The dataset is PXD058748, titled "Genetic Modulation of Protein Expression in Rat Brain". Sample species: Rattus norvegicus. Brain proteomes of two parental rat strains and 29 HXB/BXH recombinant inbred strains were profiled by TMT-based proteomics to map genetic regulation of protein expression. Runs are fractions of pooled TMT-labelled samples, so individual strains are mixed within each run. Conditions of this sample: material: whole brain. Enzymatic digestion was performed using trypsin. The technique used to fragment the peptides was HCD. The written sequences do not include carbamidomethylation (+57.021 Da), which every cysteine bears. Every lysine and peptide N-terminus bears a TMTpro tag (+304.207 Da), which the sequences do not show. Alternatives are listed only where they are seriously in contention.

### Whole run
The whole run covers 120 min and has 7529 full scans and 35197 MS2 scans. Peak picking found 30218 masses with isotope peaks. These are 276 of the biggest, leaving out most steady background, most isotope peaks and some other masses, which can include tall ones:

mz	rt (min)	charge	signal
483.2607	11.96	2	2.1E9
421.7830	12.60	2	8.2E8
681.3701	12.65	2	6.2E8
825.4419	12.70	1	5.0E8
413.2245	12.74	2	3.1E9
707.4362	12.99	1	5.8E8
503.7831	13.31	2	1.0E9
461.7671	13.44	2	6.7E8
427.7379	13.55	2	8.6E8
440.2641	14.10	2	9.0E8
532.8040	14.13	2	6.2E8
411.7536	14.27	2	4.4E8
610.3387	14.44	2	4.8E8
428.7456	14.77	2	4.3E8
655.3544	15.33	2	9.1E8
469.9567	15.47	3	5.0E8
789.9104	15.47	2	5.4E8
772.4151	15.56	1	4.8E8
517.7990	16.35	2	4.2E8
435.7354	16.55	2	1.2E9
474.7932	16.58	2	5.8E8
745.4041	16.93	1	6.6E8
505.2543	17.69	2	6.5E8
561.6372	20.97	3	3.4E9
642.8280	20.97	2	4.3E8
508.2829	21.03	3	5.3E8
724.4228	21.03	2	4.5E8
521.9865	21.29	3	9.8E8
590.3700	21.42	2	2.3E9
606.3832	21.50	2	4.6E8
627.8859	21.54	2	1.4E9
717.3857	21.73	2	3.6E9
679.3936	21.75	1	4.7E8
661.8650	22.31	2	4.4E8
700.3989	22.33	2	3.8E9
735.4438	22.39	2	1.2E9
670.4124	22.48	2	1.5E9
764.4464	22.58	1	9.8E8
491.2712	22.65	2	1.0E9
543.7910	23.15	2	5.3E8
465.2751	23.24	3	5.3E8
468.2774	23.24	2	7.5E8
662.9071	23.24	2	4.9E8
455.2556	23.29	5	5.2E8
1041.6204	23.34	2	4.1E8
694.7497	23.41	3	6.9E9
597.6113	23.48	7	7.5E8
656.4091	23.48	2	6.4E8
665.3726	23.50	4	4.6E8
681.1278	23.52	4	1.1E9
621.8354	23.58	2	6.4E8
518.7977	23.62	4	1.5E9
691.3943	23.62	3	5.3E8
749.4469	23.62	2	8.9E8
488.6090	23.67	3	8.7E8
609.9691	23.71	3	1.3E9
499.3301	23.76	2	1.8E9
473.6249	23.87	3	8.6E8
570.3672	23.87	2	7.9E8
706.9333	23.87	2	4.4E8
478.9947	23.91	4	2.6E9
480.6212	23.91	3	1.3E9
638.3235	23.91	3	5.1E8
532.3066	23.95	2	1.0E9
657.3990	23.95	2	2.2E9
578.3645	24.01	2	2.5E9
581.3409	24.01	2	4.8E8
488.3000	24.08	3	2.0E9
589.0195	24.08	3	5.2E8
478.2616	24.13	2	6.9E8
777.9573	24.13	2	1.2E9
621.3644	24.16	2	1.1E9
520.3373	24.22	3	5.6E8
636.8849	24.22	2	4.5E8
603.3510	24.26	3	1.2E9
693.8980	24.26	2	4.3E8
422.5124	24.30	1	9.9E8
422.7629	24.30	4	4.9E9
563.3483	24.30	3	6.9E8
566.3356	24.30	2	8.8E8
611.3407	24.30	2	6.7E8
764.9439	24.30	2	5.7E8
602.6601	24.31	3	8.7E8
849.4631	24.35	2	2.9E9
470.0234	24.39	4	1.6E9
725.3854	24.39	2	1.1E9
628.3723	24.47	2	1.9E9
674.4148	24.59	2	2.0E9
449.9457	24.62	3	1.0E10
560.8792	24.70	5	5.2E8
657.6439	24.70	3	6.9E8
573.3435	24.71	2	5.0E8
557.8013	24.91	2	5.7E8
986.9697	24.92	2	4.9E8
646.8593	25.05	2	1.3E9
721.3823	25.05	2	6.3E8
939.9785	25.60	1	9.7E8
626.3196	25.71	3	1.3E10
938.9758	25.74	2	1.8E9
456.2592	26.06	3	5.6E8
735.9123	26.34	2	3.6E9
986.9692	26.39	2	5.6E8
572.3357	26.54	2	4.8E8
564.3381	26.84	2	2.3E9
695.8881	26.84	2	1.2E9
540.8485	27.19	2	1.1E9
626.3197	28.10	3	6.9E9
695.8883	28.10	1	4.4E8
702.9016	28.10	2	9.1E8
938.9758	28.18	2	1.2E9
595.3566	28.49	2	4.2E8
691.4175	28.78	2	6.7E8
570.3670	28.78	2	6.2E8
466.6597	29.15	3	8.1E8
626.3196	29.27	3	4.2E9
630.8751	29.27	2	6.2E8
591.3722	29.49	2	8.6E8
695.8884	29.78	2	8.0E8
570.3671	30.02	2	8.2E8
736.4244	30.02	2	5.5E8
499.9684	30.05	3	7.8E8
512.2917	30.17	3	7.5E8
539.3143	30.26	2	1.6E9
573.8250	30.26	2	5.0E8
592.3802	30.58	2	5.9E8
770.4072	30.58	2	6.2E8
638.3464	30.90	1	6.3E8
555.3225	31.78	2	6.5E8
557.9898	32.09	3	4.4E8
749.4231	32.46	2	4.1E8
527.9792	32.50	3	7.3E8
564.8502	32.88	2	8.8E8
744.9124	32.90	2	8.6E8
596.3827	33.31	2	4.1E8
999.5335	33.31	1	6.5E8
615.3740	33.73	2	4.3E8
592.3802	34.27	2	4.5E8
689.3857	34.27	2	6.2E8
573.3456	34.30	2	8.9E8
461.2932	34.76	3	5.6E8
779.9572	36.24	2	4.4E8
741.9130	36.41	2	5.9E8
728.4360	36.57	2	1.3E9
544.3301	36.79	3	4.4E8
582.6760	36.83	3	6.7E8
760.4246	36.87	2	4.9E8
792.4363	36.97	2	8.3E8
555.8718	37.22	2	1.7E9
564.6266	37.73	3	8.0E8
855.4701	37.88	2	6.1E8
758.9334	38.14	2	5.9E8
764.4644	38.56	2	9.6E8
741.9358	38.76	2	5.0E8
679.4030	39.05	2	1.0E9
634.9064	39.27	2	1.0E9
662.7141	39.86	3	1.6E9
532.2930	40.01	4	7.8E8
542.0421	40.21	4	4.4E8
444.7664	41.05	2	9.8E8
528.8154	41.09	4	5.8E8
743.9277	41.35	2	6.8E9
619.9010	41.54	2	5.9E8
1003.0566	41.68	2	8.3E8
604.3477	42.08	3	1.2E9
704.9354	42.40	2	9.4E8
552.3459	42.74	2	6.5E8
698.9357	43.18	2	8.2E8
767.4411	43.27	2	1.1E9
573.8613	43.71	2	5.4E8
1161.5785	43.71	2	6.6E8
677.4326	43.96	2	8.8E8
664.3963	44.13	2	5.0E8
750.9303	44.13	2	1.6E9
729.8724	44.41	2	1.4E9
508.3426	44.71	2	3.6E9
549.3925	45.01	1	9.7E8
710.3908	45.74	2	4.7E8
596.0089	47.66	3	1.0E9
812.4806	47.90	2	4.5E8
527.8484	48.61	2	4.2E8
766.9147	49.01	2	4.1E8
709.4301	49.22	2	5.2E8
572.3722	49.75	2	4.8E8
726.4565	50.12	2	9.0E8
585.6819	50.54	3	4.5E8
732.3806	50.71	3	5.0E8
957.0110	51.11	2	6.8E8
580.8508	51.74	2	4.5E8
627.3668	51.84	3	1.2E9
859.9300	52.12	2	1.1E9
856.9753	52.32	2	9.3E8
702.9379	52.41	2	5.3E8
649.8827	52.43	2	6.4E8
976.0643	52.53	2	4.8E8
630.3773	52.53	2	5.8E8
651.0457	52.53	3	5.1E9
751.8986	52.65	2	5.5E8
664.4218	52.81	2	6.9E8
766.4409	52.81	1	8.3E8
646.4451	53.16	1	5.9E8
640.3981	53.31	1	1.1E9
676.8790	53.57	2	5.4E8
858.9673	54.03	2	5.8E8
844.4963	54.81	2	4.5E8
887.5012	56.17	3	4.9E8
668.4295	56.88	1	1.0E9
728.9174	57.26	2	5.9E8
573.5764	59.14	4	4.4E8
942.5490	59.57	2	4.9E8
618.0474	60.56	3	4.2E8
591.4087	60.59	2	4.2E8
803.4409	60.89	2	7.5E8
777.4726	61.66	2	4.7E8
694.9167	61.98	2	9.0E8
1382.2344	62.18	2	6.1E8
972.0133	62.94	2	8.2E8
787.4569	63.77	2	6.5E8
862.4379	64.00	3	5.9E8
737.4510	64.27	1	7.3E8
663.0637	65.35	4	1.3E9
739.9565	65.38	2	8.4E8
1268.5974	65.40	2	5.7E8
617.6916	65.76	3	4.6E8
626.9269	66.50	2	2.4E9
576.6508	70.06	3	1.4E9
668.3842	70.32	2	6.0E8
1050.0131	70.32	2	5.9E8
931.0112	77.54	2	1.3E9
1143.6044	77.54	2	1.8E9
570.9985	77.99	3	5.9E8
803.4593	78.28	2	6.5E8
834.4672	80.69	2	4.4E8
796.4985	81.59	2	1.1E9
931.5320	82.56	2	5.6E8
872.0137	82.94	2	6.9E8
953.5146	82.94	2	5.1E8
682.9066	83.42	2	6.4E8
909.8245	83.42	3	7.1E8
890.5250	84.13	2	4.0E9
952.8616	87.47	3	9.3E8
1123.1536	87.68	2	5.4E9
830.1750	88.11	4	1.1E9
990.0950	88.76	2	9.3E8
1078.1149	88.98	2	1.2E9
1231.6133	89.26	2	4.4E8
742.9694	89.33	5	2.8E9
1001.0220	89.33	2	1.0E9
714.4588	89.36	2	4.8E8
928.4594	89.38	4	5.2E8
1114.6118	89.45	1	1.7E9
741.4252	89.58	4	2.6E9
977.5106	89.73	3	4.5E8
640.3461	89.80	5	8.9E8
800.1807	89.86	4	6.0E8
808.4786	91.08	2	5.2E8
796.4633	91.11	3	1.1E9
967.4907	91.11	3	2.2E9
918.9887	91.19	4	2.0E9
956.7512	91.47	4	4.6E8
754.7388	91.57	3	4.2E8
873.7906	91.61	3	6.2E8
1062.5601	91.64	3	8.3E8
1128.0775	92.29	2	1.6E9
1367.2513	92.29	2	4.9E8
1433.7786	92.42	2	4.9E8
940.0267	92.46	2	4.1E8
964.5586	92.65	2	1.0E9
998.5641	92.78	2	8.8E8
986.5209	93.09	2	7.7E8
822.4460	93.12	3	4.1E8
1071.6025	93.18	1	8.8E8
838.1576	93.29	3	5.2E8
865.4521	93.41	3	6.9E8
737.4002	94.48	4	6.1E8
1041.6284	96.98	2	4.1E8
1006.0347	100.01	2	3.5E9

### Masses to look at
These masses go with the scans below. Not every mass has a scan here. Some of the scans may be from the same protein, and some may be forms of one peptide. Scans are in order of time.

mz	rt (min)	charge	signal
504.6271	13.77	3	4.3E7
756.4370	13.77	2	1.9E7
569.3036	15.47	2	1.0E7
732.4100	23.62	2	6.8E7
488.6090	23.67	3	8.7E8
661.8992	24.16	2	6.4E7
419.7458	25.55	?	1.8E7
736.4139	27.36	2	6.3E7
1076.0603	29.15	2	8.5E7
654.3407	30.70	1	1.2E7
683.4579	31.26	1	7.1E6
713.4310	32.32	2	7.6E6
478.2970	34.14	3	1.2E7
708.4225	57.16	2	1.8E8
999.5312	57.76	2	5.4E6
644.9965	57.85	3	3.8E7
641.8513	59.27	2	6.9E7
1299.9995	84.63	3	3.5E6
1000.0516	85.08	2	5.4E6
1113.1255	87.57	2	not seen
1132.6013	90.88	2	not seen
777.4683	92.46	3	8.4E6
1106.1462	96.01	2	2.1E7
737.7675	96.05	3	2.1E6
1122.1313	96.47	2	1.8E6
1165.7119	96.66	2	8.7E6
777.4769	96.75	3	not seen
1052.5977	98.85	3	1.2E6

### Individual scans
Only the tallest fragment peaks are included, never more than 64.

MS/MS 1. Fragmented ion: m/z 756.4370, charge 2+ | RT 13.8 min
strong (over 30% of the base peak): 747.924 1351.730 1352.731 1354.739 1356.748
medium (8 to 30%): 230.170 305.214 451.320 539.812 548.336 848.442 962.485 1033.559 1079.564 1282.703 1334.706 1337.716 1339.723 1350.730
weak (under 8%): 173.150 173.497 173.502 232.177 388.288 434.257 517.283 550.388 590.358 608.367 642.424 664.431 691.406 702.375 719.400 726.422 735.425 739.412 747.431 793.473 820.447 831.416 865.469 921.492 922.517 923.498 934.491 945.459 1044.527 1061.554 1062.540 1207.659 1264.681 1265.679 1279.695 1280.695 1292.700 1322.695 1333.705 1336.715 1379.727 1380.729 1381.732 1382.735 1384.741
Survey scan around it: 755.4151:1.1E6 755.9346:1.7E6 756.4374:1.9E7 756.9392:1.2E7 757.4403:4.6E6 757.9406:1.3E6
Peaks accounted for: y1 +K = 451.320 | y2 +V = 550.388 | y3 +N = 664.431 | y4 +E = 793.473 | y5 +E = 922.517 | y6^2+ +R = 539.812 | b1 +E = 434.257 | b2 +R = 590.358 | b3 +E = 719.400 | b4 +E = 848.442 | b5 +N = 962.485 | b6 +V = 1061.554 | b3-17 = 702.375 | b4-17 = 831.416 | b5-17 = 945.459 | b6-17 = 1044.527 | a3 = 691.406 | a4 = 820.447 | a5 = 934.491 | a6 = 1033.559 | p-18^2+ = 747.431 | p-17^2+ = 747.924 | cleaved tag = 305.214
Top hit: EREENVK [0.99]
From: Cullin-associated NEDD8-dissociated protein 1 (Cand1, P97536) (or a close relative)

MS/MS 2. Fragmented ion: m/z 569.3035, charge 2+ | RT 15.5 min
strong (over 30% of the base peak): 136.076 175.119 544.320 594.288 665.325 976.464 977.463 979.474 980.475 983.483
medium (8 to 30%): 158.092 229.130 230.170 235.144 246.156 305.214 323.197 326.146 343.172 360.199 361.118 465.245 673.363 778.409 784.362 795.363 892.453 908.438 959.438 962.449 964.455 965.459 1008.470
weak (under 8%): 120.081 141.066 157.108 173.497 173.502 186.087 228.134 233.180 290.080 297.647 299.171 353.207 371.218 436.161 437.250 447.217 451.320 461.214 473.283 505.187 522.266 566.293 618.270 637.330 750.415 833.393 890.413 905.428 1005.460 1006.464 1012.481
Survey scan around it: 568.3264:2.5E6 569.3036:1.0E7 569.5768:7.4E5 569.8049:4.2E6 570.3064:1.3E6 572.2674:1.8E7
Peaks accounted for: y1 +R = 175.119 | y2 +A = 246.156 | y3 +N = 360.199 | y4 +I = 473.283 | y5 +A = 544.320 | y6 +E = 673.363 | b1 +C = 465.245 | b2 +E = 594.288 | b3 +A = 665.325 | b4 +I = 778.409 | b5 +N = 892.453 | y1-18 = 157.108 | y1-17 = 158.092 | y2-17 = 229.130 | y3-17 = 343.172 | a1 = 437.250 | a2 = 566.293 | a3 = 637.330 | a4 = 750.415 | int. AIN = 299.171 | cleaved tag = 305.214
Top hit: CEAINAR [0.99]
From: Intercellular adhesion molecule 5 (Icam5, D4A435)

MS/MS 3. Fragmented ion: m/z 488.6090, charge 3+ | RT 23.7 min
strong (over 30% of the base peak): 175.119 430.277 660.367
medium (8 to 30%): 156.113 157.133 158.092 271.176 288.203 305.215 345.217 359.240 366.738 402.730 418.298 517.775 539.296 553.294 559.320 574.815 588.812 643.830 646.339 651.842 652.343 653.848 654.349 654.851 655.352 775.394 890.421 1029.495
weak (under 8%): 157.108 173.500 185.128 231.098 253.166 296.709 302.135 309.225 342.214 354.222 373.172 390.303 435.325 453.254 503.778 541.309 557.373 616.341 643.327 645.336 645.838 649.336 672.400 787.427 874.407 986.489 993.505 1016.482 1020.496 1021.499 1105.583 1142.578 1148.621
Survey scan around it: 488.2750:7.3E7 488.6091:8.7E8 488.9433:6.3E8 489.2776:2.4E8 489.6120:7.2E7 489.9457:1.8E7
Peaks accounted for: y1 +R = 175.119 | y2 +I = 288.203 | y3 +A = 359.240 | y4 +A = 430.277 | y5 +E = 559.320 | y6 +T = 660.367 | y7 +D = 775.394 | y8 +D = 890.421 | b1 +L = 418.298 | b3^2+ +RD = 345.217 | b4^2+ +D = 402.730 | b5^2+ +T = 453.254 | b6^2+ +E = 517.775 | b7 +A = 1105.583 | b7^2+ = 553.294 | b8^2+ +A = 588.812 | y1-18 = 157.108 | y1-17 = 158.092 | y2-17 = 271.176 | y3-17 = 342.214 | y5-18 = 541.309 | y9-17 = 1029.495 | b2-17 = 557.373 | b3-17 = 672.400 | b4-17 = 787.427 | a1 = 390.303 | int. AI-28 = 157.133 | int. AI = 185.128 | int. TE = 231.098 | int. TEA = 302.135 | int. TEAA = 373.172 | cleaved tag = 305.215
Top hit: LRDDTEAAIR [0.99]
From: Neurofilament medium polypeptide (Nefm, P12839)

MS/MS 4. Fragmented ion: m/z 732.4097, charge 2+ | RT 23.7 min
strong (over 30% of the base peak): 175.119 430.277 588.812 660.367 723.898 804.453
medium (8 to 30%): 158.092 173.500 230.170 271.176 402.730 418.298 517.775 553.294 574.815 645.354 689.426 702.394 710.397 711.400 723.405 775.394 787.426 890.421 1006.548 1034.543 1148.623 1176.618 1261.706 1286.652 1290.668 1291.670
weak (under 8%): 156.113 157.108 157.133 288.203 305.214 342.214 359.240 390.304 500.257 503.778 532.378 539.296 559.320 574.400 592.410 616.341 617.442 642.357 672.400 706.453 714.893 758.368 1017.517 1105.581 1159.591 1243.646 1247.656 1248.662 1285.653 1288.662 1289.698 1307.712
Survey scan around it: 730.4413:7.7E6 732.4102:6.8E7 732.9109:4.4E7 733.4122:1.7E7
Same neutral mass as scan 3, at another charge and at about the same time. Recurring here: scan 3's y1, y2, y3, y4, y5, y6, y7 and y8.
Peaks accounted for: y1 +R = 175.119 | y2 +I = 288.203 | y3 +A = 359.240 | y4 +A = 430.277 | y5 +E = 559.320 | y6 +T = 660.367 | y7 +D = 775.394 | y8 +D = 890.421 | b1 +L = 418.298 | b2 +R = 574.400 | b3 +D = 689.426 | b4 +D = 804.453 | b6 +TE = 1034.543 | b6^2+ = 517.775 | b7 +A = 1105.581 | b7^2+ = 553.294 | b8 +A = 1176.618 | b8^2+ = 588.812 | b9 +I = 1289.698 | b9^2+ = 645.354 | y1-18 = 157.108 | y1-17 = 158.092 | y2-17 = 271.176 | y3-17 = 342.214 | y6-18 = 642.357 | y7-17 = 758.368 | b3-17 = 672.400 | b4-17 = 787.426 | b6-17 = 1017.517 | b8-17 = 1159.591 | a1 = 390.304 | a6 = 1006.548 | a8 = 1148.623 | a9 = 1261.706 | p-18^2+ = 723.405 | p-17^2+ = 723.898 | cleaved tag = 305.214
Top hit: LRDDTEAAIR [0.99]
From: Neurofilament medium polypeptide (Nefm, P12839)

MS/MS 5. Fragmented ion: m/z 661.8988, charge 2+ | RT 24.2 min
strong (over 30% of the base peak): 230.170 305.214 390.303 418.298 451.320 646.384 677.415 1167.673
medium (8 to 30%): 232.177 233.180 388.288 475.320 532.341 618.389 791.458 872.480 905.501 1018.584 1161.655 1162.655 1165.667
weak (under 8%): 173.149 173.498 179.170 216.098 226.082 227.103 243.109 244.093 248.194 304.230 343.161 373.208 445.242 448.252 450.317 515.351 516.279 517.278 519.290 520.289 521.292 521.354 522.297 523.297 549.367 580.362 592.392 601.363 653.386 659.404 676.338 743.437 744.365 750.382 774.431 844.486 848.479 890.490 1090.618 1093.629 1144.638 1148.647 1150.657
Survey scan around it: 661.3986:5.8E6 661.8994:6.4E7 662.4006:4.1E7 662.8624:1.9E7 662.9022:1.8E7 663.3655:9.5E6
Peaks accounted for: y1 +K = 451.320 | y2 +E = 580.362 | y3 +P = 677.415 | y4 +N = 791.458 | y5 +G = 848.479 | y6 +G = 905.501 | b1 +L = 418.298 | b2 +G = 475.320 | b3 +G = 532.341 | b4 +N = 646.384 | b5 +P = 743.437 | b6 +E = 872.480 | y3-18 = 659.404 | y4-17 = 774.431 | a1 = 390.303 | a4 = 618.389 | a6 = 844.486 | p-17^2+ = 653.386 | int. PE = 227.103 | cleaved tag = 305.214
Top hit: LGGNPEK [0.99]
From: Aconitase 1 (Aco1, A0A8I5ZLC2)

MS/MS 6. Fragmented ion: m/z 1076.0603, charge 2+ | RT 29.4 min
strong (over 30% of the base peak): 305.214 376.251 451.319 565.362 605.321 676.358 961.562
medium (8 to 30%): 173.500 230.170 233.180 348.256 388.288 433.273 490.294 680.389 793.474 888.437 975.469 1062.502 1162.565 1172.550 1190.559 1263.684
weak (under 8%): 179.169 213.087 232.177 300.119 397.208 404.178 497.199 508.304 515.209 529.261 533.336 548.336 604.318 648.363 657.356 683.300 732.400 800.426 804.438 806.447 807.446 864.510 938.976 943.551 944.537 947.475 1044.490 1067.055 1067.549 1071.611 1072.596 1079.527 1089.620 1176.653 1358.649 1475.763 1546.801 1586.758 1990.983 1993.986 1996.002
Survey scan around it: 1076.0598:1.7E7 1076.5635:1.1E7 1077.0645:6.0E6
Peaks accounted for: y1 +K = 451.319 | y2 +N = 565.362 | y3 +D = 680.389 | y4 +L = 793.474 | y5 +A = 864.510 | y6 +P = 961.562 | y7 +Q = 1089.620 | y8 +S = 1176.653 | y9 +S = 1263.684 | y11 +PD = 1475.763 | y12 +A = 1546.801 | b1 +A = 376.251 | b2 +G = 433.273 | b3 +G = 490.294 | b4 +D = 605.321 | b5 +A = 676.358 | b7 +PD = 888.437 | b8 +S = 975.469 | b9 +S = 1062.502 | b10 +Q = 1190.559 | b12 +PA = 1358.649 | b14 +LD = 1586.758 | y2-17 = 548.336 | y6-18 = 943.551 | y6-17 = 944.537 | y7-18 = 1071.611 | y7-17 = 1072.596 | b9-18 = 1044.490 | b10-18 = 1172.550 | a1 = 348.256 | a5 = 648.363 | a8 = 947.475 | a10 = 1162.565 | p-18^2+ = 1067.055 | p-17^2+ = 1067.549 | int. PD = 213.087 | int. PDS = 300.119 | int. PALD = 397.208 | int. PDSSQ = 515.209 | cleaved tag = 305.214
Top hit: AGGDAPDSSQPALDNK [0.99]
From: CLIP-associating protein 2 (Clasp2, Q99JD4)

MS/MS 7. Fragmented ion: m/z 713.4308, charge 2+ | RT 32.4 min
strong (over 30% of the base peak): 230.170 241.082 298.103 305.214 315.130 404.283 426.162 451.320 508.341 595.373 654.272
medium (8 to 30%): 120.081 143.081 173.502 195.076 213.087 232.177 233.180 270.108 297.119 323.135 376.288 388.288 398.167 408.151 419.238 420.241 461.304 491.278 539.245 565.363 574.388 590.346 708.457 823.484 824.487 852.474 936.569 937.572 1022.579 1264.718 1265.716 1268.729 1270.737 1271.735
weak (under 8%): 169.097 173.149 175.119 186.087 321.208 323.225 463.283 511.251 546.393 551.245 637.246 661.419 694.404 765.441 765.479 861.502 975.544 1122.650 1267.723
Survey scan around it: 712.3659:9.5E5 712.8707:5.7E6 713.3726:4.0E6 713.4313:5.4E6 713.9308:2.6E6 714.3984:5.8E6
Peaks accounted for: y1 +K = 451.320 | y2 +N = 565.363 | y3 +E = 694.404 | y4 +A = 765.441 | y5 +S = 852.474 | y7 +GI = 1022.579 | b1 +V = 404.283 | b2 +G = 461.304 | b3 +I = 574.388 | b4 +S = 661.419 | b6 +AE = 861.502 | b7 +N = 975.544 | a1 = 376.288 | a3 = 546.393 | cleaved tag = 305.214
Top hit: VGISAENK [0.99]
From: NEFA-interacting nuclear protein NIP30 (Psme3ip1, Q6AY90)

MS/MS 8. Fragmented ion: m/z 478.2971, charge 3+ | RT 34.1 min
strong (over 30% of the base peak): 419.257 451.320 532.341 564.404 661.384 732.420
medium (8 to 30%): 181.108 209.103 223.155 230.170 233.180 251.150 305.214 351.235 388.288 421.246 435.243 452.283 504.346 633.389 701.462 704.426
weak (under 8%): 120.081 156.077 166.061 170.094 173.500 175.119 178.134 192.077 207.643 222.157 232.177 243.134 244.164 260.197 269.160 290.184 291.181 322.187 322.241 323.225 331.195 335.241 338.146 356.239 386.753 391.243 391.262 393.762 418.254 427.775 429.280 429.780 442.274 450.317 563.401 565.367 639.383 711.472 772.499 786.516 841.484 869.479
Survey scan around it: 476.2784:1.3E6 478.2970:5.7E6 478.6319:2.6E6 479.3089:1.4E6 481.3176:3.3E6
Peaks accounted for: y1 +K = 451.320 | y2 +L = 564.404 | y3 +H = 701.462 | y3^2+ = 351.235 | y4 +A = 772.499 | y4^2+ = 386.753 | b1 +N = 419.257 | b2 +L = 532.341 | b3 +E = 661.384 | b4 +A = 732.420 | b5 +H = 869.479 | b5^2+ = 435.243 | y5-18^2+ = 442.274 | a1 = 391.262 | a2 = 504.346 | a3 = 633.389 | a4 = 704.426 | a5 = 841.484 | int. AH-28 = 181.108 | int. AH = 209.103 | int. HL-28 = 223.155 | int. LE = 243.134 | int. HL = 251.150 | int. AHL = 322.187 | int. EAH = 338.146 | cleaved tag = 305.214
Top hit: NLEAHLK [0.99]
From: TNF receptor associated factor 7 (Traf7, A0A8I6AMJ5)

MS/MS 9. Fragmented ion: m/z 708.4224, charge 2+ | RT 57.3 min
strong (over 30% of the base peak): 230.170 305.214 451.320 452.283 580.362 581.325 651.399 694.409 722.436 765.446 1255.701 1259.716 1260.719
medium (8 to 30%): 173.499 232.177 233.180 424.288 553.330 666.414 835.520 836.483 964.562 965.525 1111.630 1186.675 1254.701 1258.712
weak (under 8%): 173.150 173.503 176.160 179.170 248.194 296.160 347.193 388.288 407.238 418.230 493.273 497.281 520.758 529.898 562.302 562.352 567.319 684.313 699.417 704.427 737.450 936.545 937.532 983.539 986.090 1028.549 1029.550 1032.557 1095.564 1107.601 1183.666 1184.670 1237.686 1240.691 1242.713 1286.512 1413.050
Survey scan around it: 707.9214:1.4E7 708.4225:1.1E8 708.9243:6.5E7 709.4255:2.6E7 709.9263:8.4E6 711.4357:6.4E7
Peaks accounted for: y1 +K = 451.320 | y2 +E = 580.362 | y3 +A = 651.399 | y4 +A = 722.436 | y5 +I = 835.520 | y6 +E = 964.562 | b1 +F = 452.283 | b2 +E = 581.325 | b3 +I = 694.409 | b4 +A = 765.446 | b5 +A = 836.483 | b6 +E = 965.525 | y2-18 = 562.352 | y4-18 = 704.427 | a1 = 424.288 | a2 = 553.330 | a3 = 666.414 | a4 = 737.450 | a6 = 937.532 | p-18^2+ = 699.417 | cleaved tag = 305.214
Top hit: FEIAAEK [0.99]
From: Phytanoyl-CoA hydroxylase-interacting protein-like (Phyhipl, Q6AYN4)

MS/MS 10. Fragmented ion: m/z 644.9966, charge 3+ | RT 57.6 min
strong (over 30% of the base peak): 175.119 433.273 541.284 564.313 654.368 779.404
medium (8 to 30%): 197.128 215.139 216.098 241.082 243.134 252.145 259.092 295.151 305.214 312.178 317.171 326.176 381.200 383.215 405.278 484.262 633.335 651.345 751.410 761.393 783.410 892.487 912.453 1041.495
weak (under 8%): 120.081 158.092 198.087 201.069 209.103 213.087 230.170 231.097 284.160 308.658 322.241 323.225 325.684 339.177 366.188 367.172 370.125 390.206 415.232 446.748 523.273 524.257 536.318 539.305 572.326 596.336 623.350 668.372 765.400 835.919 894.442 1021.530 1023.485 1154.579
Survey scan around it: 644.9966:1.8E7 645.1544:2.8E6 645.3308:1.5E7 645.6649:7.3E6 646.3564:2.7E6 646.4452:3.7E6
Peaks accounted for: y1 +R = 175.119 | y2 +H = 312.178 | y3 +A = 383.215 | y4 +T = 484.262 | y5 +G = 541.284 | y6 +L = 654.368 | y7 +E = 783.410 | y8 +E = 912.453 | y9 +E = 1041.495 | y10 +L = 1154.579 | b1 +Q = 433.273 | b2 +M = 564.313 | b3 +S = 651.345 | b4 +Q = 779.404 | b5 +L = 892.487 | b6 +E = 1021.530 | y1-17 = 158.092 | y2-17 = 295.151 | y3-17 = 366.188 | y5-18 = 523.273 | y5-17 = 524.257 | y7-18 = 765.400 | y8-18 = 894.442 | y9-18 = 1023.485 | b3-18 = 633.335 | b4-18 = 761.393 | a1 = 405.278 | a2 = 536.318 | a3 = 623.350 | a4 = 751.410 | int. SQ-18 = 198.087 | int. AH = 209.103 | int. LE-28 = 215.139 | int. SQ = 216.098 | int. EE-28 = 231.097 | int. EE-18 = 241.082 | int. LE = 243.134 | int. EE = 259.092 | int. GTAH = 367.172 | cleaved tag = 305.214
Top hit: QMSQLEEELGTAHR [0.99]
From: Liprin-alpha-3 (Ppfia3, Q91Z79)

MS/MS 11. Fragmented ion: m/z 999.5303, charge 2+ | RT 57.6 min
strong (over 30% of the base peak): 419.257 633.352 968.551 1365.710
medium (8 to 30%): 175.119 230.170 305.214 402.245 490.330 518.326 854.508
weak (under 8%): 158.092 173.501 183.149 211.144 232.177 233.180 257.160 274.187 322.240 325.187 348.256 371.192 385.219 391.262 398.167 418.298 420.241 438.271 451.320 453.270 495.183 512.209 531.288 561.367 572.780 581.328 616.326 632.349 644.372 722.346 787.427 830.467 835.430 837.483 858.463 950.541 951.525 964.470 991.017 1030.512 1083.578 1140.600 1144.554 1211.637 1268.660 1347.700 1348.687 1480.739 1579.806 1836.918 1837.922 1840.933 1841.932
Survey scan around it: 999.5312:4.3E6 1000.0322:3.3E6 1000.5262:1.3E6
Peaks accounted for: y1 +R = 175.119 | y2 +V = 274.187 | y3 +Q = 402.245 | y4 +E = 531.288 | y5 +I = 644.372 | y7 +PL = 854.508 | y8 +N = 968.551 | y9 +D = 1083.578 | y10 +G = 1140.600 | y11 +A = 1211.637 | y12 +G = 1268.660 | y13 +P = 1365.710 | y14 +D = 1480.739 | y15 +V = 1579.806 | b1 +N = 419.257 | b2 +V = 518.326 | b3 +D = 633.352 | b5 +PG = 787.427 | b6 +A = 858.463 | b8 +GD = 1030.512 | b9 +N = 1144.554 | y1-17 = 158.092 | y2-17 = 257.160 | y3-17 = 385.219 | y7-17 = 837.483 | y8-18 = 950.541 | y8-17 = 951.525 | y13-18 = 1347.700 | y13-17 = 1348.687 | b3-17 = 616.326 | a1 = 391.262 | a2 = 490.330 | a6 = 830.467 | p-17^2+ = 991.017 | int. PL-28 = 183.149 | int. PL = 211.144 | int. NPL = 325.187 | int. IEQ = 371.192 | int. PGAGD = 398.167 | int. NPLI = 438.271 | int. PLIE = 453.270 | int. PGAGDN = 512.209 | int. PLIEQ = 581.328 | cleaved tag = 305.214
Top hit: NVDPGAGDNPLIEQVR [0.99]
From: Elongator complex protein 5 (Elp5, B0BMU7)

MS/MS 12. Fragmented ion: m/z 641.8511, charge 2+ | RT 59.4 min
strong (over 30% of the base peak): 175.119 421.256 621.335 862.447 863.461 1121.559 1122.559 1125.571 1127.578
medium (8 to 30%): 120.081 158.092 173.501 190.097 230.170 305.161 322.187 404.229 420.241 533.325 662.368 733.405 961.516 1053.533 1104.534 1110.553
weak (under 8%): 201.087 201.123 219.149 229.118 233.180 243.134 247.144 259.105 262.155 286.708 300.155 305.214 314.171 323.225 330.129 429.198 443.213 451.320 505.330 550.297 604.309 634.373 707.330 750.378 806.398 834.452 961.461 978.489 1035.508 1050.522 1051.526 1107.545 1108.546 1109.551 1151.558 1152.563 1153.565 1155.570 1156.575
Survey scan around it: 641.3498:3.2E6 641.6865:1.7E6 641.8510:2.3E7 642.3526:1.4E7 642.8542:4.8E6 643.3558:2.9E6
Peaks accounted for: y1 +R = 175.119 | y2 +F = 322.187 | y3 +V = 421.256 | y4 +E = 550.297 | y5 +A = 621.335 | y6 +E = 750.378 | y7 +L = 863.461 | b1 +D = 420.241 | b2 +L = 533.325 | b3 +E = 662.368 | b4 +A = 733.405 | b5 +E = 862.447 | b6 +V = 961.516 | y1-17 = 158.092 | y2-17 = 305.161 | y3-17 = 404.229 | y5-17 = 604.309 | a2 = 505.330 | a3 = 634.373 | a5 = 834.452 | int. EA = 201.087 | int. EV-28 = 201.123 | int. VF-28 = 219.149 | int. EV = 229.118 | int. LE = 243.134 | int. VF = 247.144 | int. AEV = 300.155 | int. LEA = 314.171 | int. EAE = 330.129 | int. EAEV = 429.198 | int. LEAE = 443.213 | F immonium = 120.081 | cleaved tag = 305.214
Top hit: DLEAEVFR [0.99]
From: Neurabin-1 (Ppp1r9a, O35867)

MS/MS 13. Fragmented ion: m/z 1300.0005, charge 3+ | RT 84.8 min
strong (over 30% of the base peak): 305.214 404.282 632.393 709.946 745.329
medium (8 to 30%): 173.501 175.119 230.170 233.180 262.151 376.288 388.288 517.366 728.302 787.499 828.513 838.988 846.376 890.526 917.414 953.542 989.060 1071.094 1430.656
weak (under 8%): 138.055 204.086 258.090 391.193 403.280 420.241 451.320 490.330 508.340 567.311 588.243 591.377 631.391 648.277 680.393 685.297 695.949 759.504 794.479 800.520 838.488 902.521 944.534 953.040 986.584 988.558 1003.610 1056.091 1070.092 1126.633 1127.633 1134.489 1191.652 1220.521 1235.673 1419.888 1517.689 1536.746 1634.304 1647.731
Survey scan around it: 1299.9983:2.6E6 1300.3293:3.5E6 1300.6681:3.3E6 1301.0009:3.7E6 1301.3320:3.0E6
Peaks accounted for: y1 +R = 175.119 | y2 +S = 262.151 | y3 +E = 391.193 | y5 +PC = 648.277 | y6 +P = 745.329 | y7 +T = 846.376 | y8 +A = 917.414 | y11 +SSE = 1220.521 | y13 +PL = 1430.656 | y14 +S = 1517.689 | b1 +V = 404.282 | b2 +I = 517.366 | b3 +D = 632.393 | b5 +PV = 828.513 | b7 +TG = 986.584 | b8^2+ +K = 709.946 | b10^2+ +PC = 838.488 | b12^2+ +AG = 902.521 | b13^2+ +T = 953.040 | b14^2+ +A = 988.558 | b15^2+ +Y = 1070.092 | b16^2+ +L = 1126.633 | y6-17 = 728.302 | b13-17^2+ = 944.534 | a1 = 376.288 | a5 = 800.520 | int. PC = 258.090 | int. GK = 490.330 | int. TGK = 591.377 | int. PVTGK = 787.499 | cleaved tag = 305.214 | b13^2+ iso1 = 953.542
Top hit: VIDPVTGKPCAGTAYLESPLSSEATPPCESR [0.99]
From: Small ribosomal subunit protein uS17m (Mrps17, A6J0Q4)

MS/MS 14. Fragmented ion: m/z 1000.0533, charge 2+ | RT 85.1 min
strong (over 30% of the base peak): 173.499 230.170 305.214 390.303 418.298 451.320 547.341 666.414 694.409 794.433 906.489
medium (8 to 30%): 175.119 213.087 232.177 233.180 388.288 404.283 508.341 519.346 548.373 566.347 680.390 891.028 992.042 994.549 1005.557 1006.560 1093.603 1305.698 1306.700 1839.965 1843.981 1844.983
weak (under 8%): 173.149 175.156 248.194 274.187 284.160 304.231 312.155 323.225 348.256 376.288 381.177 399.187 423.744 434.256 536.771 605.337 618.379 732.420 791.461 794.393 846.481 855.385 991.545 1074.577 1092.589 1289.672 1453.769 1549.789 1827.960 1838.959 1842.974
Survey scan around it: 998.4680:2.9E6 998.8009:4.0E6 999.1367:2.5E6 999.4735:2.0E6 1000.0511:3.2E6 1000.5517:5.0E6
Peaks accounted for: y1 +K = 451.320 | y2 +D = 566.347 | y3 +N = 680.390 | y4 +N = 794.433 | y6 +SI = 994.549 | y9 +PDV = 1305.698 | b1 +L = 418.298 | b2 +E = 547.341 | b3 +F = 694.409 | b4 +P = 791.461 | b5 +D = 906.489 | b6 +V = 1005.557 | b7 +S = 1092.589 | b7-18 = 1074.577 | a1 = 390.303 | a2 = 519.346 | a3 = 666.414 | p-17^2+ = 991.545 | int. PD = 213.087 | int. PDV = 312.155 | int. PDVS = 399.187 | cleaved tag = 305.214 | p-17^2+ iso1 = 992.042 | y9 iso1 = 1306.700
Top hit: LEFPDVSINNDK [0.99]
From: Basement membrane-specific heparan sulfate proteoglycan core protein (Lama1, D4A409)

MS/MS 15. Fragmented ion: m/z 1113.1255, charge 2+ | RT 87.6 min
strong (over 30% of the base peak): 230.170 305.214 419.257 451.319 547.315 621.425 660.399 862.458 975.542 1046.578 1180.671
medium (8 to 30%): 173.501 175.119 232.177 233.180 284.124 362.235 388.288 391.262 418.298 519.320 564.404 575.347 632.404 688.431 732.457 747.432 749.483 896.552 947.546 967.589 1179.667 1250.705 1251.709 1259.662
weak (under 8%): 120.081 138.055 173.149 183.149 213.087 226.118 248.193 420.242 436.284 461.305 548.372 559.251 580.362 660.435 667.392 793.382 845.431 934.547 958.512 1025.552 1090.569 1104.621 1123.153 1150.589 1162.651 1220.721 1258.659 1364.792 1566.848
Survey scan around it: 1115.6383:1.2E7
Peaks accounted for: y1 +K = 451.319 | y2 +L = 564.404 | y3 +G = 621.425 | y4 +Q = 749.483 | y5 +F = 896.552 | y6 +A = 967.589 | y8 +PD = 1179.667 | y9 +A = 1250.705 | b1 +N = 419.257 | b2 +Q = 547.315 | b3 +I = 660.399 | b4 +S = 747.432 | b5 +D = 862.458 | b6 +I = 975.542 | b7 +A = 1046.578 | b9 +PD = 1258.659 | y4-17 = 732.457 | y8-17 = 1162.651 | b5-17 = 845.431 | b6-17 = 958.512 | a1 = 391.262 | a2 = 519.320 | a3 = 632.404 | a6 = 947.546 | int. PD = 213.087 | int. APD = 284.124 | int. PDAFQ = 559.251 | F immonium = 120.081 | cleaved tag = 305.214 | y8 iso1 = 1180.671 | y9 iso1 = 1251.709 | b9 iso1 = 1259.662
Top hit: NQISDIAPDAFQGLK [0.99]
From: Slit homolog 3 protein (Slit3, O88280)

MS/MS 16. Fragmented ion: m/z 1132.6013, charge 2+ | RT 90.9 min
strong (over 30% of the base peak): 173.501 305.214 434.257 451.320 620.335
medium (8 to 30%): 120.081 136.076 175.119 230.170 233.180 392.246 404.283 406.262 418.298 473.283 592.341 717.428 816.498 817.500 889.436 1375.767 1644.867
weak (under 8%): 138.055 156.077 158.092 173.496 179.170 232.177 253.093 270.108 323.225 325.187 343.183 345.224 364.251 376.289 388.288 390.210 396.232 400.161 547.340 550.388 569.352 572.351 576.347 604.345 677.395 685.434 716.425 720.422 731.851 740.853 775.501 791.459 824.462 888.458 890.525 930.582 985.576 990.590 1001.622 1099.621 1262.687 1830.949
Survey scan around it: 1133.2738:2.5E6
Peaks accounted for: y1 +R = 175.119 | y3 +AV = 345.224 | y4 +Q = 473.283 | y5 +V = 572.351 | y6 +I = 685.434 | y9 +NSV = 985.576 | y10 +N = 1099.621 | y11 +Y = 1262.687 | y12 +L = 1375.767 | y15 +PGD = 1644.867 | y16 +W = 1830.949 | b1 +E = 434.257 | b2 +W = 620.335 | b5 +PGD = 889.436 | y1-17 = 158.092 | a1 = 406.262 | a2 = 592.341 | int. PGD = 270.108 | Y immonium = 136.076 | cleaved tag = 305.214
Top hit: EWPGDLYNNSVIVQAVR [0.99]
From: Vacuolar protein sorting-associated protein 41 homolog (Vps41, A0A8I5ZWM9)

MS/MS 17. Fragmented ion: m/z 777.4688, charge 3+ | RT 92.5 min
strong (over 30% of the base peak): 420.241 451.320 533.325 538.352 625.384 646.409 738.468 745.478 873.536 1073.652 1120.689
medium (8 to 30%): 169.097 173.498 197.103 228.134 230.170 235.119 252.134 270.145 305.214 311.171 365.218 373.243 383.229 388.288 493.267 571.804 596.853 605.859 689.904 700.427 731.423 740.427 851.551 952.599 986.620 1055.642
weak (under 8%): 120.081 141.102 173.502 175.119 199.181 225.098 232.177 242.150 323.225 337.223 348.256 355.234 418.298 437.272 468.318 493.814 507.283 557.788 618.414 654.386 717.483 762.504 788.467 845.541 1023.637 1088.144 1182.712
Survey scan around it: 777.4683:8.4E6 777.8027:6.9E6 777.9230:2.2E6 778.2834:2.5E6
Peaks accounted for: y1 +K = 451.320 | y2 +S = 538.352 | y3 +S = 625.384 | y4 +I = 738.468 | y5 +L = 851.551 | y6 +T = 952.599 | y7 +A = 1023.637 | y8 +P = 1120.689 | b1 +D = 420.241 | b2 +L = 533.325 | b3 +L = 646.409 | b4 +V = 745.478 | b5 +Q = 873.536 | b6 +L = 986.620 | b7 +S = 1073.652 | b8^2+ +H = 605.859 | b9^2+ +P = 654.386 | b10^2+ +A = 689.904 | b11^2+ +T = 740.427 | b7-18 = 1055.642 | b8-18^2+ = 596.853 | b11-18^2+ = 731.423 | a3 = 618.414 | a4 = 717.483 | a5 = 845.541 | int. PA-28 = 141.102 | int. PA = 169.097 | int. SH-28 = 197.103 | int. SH = 225.098 | int. VQ = 228.134 | int. HP = 235.119 | int. QL = 242.150 | int. PAT-18 = 252.134 | int. PAT = 270.145 | int. PATL = 383.229 | cleaved tag = 305.214
Top hit: DLLVQLSHPATLISSK [0.99]
From: TBC1 domain family member 25 (Tbc1d25, B1WBS1)

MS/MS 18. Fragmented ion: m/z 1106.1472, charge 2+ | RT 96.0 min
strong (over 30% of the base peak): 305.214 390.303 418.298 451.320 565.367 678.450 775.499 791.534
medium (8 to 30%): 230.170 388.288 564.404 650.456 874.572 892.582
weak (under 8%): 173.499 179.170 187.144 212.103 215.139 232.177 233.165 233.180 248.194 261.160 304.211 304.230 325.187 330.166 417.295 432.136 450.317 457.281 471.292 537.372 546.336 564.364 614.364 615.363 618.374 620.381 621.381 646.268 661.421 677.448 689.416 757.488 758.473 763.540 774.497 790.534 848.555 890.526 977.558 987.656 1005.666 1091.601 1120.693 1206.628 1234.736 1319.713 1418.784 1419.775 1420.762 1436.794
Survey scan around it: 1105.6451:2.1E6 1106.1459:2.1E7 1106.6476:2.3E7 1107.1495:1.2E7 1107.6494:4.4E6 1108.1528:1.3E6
Peaks accounted for: y1 +K = 451.320 | y2 +L = 564.404 | y4 +PN = 775.499 | y5 +D = 890.526 | y6 +S = 977.558 | y7 +N = 1091.601 | y8 +D = 1206.628 | y9 +L = 1319.713 | y10 +T = 1420.762 | b1 +I = 418.298 | b2 +F = 565.367 | b3 +L = 678.450 | b4 +I = 791.534 | b5 +T = 892.582 | b6 +L = 1005.666 | b7 +D = 1120.693 | b8 +N = 1234.736 | b10 +SD = 1436.794 | y3-17 = 661.421 | y4-18 = 757.488 | y4-17 = 758.473 | b5-18 = 874.572 | b6-18 = 987.656 | b10-18 = 1418.784 | b10-17 = 1419.775 | a1 = 390.303 | a2 = 537.372 | a3 = 650.456 | a4 = 763.540 | int. IT-28 = 187.144 | int. PN = 212.103 | int. IT = 215.139 | int. FL-28 = 233.165 | int. FL = 261.160 | int. PNL = 325.187 | int. TLD = 330.166 | int. DNSD = 432.136 | cleaved tag = 305.214
Top hit: IFLITLDNSDPNLK [0.99]
From: Ubiquitin conjugation factor E4 A (Ube4a, Q6P7A2)

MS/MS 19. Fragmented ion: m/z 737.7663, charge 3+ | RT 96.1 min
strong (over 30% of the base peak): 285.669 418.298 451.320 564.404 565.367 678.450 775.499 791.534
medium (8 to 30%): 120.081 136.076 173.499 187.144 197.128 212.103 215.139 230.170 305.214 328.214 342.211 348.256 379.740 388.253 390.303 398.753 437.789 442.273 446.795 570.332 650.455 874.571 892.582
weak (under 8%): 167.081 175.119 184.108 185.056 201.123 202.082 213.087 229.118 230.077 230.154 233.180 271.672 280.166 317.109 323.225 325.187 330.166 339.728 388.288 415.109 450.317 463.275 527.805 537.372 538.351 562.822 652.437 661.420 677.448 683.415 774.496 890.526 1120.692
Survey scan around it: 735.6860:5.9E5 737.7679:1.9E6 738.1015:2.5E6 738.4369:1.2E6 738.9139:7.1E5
Same neutral mass as scan 18, at another charge and at about the same time. Recurring here: scan 18's b3, b4, b5, b7, y1, y2, y4 and y5.
Peaks accounted for: y1 +K = 451.320 | y2 +L = 564.404 | y3^2+ +N = 339.728 | y4 +P = 775.499 | y4^2+ = 388.253 | y5 +D = 890.526 | b1 +I = 418.298 | b2 +F = 565.367 | b3 +L = 678.450 | b4 +I = 791.534 | b5 +T = 892.582 | b7 +LD = 1120.692 | y3-17 = 661.420 | y4-17^2+ = 379.740 | b5-18 = 874.571 | a1 = 390.303 | a2 = 537.372 | a3 = 650.455 | int. PN-28 = 184.108 | int. IT-28 = 187.144 | int. IT-18 = 197.128 | int. LD-28 = 201.123 | int. NS = 202.082 | int. PN = 212.103 | int. DP = 213.087 | int. IT = 215.139 | int. LD = 229.118 | int. DN = 230.077 | int. DNS = 317.109 | int. PNL = 325.187 | int. TLD = 330.166 | F immonium = 120.081 | cleaved tag = 305.214
Top hit: IFLITLDNSDPNLK [0.99]
From: Ubiquitin conjugation factor E4 A (Ube4a, Q6P7A2)

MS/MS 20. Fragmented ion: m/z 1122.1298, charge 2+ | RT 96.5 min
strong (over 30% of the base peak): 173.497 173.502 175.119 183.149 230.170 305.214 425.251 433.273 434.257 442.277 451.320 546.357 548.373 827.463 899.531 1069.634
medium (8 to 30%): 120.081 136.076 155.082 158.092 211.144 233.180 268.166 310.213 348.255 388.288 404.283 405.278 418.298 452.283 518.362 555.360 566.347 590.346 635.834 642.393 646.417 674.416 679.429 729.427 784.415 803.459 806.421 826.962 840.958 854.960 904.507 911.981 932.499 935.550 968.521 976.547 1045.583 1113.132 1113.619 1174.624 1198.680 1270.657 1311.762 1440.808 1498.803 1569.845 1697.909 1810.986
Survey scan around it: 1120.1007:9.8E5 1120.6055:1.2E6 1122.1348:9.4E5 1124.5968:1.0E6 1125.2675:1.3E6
Peaks accounted for: y1 +R = 175.119 | y4 +PGL = 442.277 | y5 +L = 555.360 | y6 +S = 642.393 | y7 +S = 729.427 | y9 +GL = 899.531 | y11 +GL = 1069.634 | y12 +E = 1198.680 | y13 +L = 1311.762 | y14 +E = 1440.808 | y15 +E = 1569.845 | y16 +Q = 1697.909 | y17 +L = 1810.986 | b1 +Q = 433.273 | b2 +L = 546.357 | b3 +Q = 674.416 | b4 +E = 803.459 | b5 +E = 932.499 | b6 +L = 1045.583 | b7 +E = 1174.624 | y1-17 = 158.092 | y4-17 = 425.251 | a1 = 405.278 | a2 = 518.362 | a3 = 646.417 | a5 = 904.507 | p-18^2+ = 1113.132 | p-17^2+ = 1113.619 | int. PG = 155.082 | int. LP-28 = 183.149 | int. LP = 211.144 | int. LPG = 268.166 | cleaved tag = 305.214
Top hit: QLQEELEGLGLSSLPGLR [0.99]
From: Unk like zinc finger (Unkl, D4A3S7)

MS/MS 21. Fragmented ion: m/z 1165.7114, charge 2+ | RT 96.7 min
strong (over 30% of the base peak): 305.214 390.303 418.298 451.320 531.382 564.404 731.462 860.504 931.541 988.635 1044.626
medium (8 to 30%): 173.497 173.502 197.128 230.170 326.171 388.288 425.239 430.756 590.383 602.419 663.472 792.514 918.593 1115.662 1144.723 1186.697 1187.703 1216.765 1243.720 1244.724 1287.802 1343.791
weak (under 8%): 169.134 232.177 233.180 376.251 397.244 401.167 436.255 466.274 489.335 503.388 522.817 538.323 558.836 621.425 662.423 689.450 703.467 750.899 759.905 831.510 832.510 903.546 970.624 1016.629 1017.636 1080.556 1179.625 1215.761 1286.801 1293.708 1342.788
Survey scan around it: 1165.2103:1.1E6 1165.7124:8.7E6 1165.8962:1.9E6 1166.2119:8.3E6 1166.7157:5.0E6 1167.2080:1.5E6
Peaks accounted for: y1 +K = 451.320 | y2 +L = 564.404 | y3 +V = 663.472 | y4 +E = 792.514 | y6 +PV = 988.635 | y8 +GV = 1144.723 | y9 +A = 1215.761 | y10 +A = 1286.801 | b1 +I = 418.298 | b2 +I = 531.382 | b3 +A = 602.419 | b4 +E = 731.462 | b5 +E = 860.504 | b6 +A = 931.541 | b7 +I = 1044.626 | b8 +A = 1115.662 | b9 +A = 1186.697 | b10 +G = 1243.720 | b11 +V = 1342.788 | y6-18 = 970.624 | a1 = 390.303 | a2 = 503.388 | a4 = 703.467 | a5 = 832.510 | a6 = 903.546 | a7 = 1016.629 | int. VP-28 = 169.134 | int. VP = 197.128 | int. PVE = 326.171 | int. AEEA = 401.167 | int. VPVE = 425.239 | int. PVEVL = 538.323 | cleaved tag = 305.214 | a7 iso1 = 1017.636 | y9 iso1 = 1216.765 | b10 iso1 = 1244.724 | y10 iso1 = 1287.802
Top hit: IIAEEAIAAGVPVEVLK [0.99]
From: Guanylate cyclase soluble subunit alpha-1 (Gucy1a1, P19686)

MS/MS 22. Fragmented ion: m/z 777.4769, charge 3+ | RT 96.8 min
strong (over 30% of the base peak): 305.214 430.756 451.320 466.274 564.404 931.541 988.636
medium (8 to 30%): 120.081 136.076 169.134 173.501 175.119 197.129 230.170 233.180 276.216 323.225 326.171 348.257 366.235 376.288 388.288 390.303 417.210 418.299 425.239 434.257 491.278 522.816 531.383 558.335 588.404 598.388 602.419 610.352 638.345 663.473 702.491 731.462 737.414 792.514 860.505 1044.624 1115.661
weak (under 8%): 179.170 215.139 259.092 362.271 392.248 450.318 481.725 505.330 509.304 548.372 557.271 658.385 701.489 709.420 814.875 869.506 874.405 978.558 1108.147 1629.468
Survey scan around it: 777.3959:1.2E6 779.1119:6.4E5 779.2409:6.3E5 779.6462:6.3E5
The same neutral mass as scan 21, in a different charge state and at about the same time. The peaks in common include scan 21's b6, b7, b8, y1, y2, y3, y4 and y6.
Peaks accounted for: y1 +K = 451.320 | y2 +L = 564.404 | y3 +V = 663.473 | y4 +E = 792.514 | y6 +PV = 988.636 | b1 +I = 418.299 | b2 +I = 531.383 | b3 +A = 602.419 | b4 +E = 731.462 | b5 +E = 860.505 | b6 +A = 931.541 | b7 +I = 1044.624 | b8 +A = 1115.661 | a1 = 390.303 | int. PVE = 326.171 | int. VPVE = 425.239 | cleaved tag = 305.214
Top hit: IIAEEAIAAGVPVEVLK [0.99]
From: Guanylate cyclase soluble subunit alpha-1 (Gucy1a1, P19686)

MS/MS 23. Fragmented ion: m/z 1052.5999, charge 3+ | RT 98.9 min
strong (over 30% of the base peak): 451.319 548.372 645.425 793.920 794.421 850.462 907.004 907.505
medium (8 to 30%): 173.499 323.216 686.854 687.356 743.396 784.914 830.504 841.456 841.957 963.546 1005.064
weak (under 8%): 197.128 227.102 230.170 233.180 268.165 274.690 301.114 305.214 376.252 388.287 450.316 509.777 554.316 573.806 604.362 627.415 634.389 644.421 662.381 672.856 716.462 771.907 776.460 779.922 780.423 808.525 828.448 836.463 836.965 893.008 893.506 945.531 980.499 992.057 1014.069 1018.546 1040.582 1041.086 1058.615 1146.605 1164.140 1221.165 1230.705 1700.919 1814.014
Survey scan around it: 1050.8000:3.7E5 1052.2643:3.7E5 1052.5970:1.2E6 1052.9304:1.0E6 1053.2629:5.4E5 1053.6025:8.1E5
Peaks accounted for: y1 +K = 451.319 | y2 +P = 548.372 | y2^2+ = 274.690 | y3 +P = 645.425 | y3^2+ = 323.216 | y4 +A = 716.462 | y6 +GG = 830.504 | y7 +D = 945.531 | y8 +L = 1058.615 | y10 +TA = 1230.705 | b1 +A = 376.252 | b3 +LD = 604.362 | b6 +REE = 1018.546 | b6^2+ = 509.777 | b7 +Q = 1146.605 | b7^2+ = 573.806 | b9^2+ +PE = 686.854 | b10^2+ +L = 743.396 | b11^2+ +T = 793.920 | b12^2+ +L = 850.462 | b13^2+ +I = 907.004 | b14^2+ +L = 963.546 | b15^2+ +T = 1014.069 | y3-18 = 627.415 | b11-18^2+ = 784.914 | b12-18^2+ = 841.456 | b15-18^2+ = 1005.064 | b16-18^2+ = 1040.582 | int. PE = 227.102 | int. DGGA = 301.114 | int. PELTL = 554.316 | cleaved tag = 305.214 | b9^2+ iso1 = 687.356 | b11^2+ iso1 = 794.421 | b12-18^2+ iso1 = 841.957 | b13^2+ iso1 = 907.505 | b16-18^2+ iso1 = 1041.086
Top hit: ALDREEQPELTLILTALDGGAPPK [0.99]
From: RCG49391 (Pcdhb6, A6J362)

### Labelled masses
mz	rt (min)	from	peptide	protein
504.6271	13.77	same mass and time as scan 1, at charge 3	EREENVK	Cand1 (or a close relative)
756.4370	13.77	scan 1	EREENVK	Cand1 (or a close relative)
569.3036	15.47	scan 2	CEAINAR	Icam5
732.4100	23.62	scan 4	LRDDTEAAIR	Nefm
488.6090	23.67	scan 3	LRDDTEAAIR	Nefm
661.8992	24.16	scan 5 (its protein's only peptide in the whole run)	LGGNPEK	Aco1 (rests on one peptide)
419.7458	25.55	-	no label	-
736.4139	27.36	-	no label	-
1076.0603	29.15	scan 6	AGGDAPDSSQPALDNK	Clasp2
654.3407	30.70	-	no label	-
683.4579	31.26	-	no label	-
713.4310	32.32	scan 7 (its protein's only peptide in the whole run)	VGISAENK	Psme3ip1 (rests on one peptide)
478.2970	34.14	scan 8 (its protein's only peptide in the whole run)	NLEAHLK	Traf7 (rests on one peptide)
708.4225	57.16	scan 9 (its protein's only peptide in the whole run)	FEIAAEK	Phyhipl (rests on one peptide)
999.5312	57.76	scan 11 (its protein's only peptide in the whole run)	NVDPGAGDNPLIEQVR	Elp5 (rests on one peptide)
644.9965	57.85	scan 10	QMSQLEEELGTAHR	Ppfia3
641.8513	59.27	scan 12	DLEAEVFR	Ppp1r9a
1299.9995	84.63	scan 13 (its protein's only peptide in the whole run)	VIDPVTGKPCAGTAYLESPLSSEATPPCESR	Mrps17 (rests on one peptide)
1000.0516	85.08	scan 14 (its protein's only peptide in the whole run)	LEFPDVSINNDK	Lama1 (rests on one peptide)
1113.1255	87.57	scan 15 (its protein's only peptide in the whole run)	NQISDIAPDAFQGLK	Slit3 (rests on one peptide)
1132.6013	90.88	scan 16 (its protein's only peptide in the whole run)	EWPGDLYNNSVIVQAVR	Vps41 (rests on one peptide)
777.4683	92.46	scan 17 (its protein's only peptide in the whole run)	DLLVQLSHPATLISSK	Tbc1d25 (rests on one peptide)
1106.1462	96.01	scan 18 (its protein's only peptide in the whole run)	IFLITLDNSDPNLK	Ube4a (rests on one peptide)
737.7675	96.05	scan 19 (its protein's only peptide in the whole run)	IFLITLDNSDPNLK	Ube4a (rests on one peptide)
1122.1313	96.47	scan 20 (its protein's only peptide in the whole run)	QLQEELEGLGLSSLPGLR	Unkl (rests on one peptide)
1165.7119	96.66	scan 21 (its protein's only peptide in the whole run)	IIAEEAIAAGVPVEVLK	Gucy1a1 (rests on one peptide)
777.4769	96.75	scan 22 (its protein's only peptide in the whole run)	IIAEEAIAAGVPVEVLK	Gucy1a1 (rests on one peptide)
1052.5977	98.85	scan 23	ALDREEQPELTLILTALDGGAPPK	Pcdhb6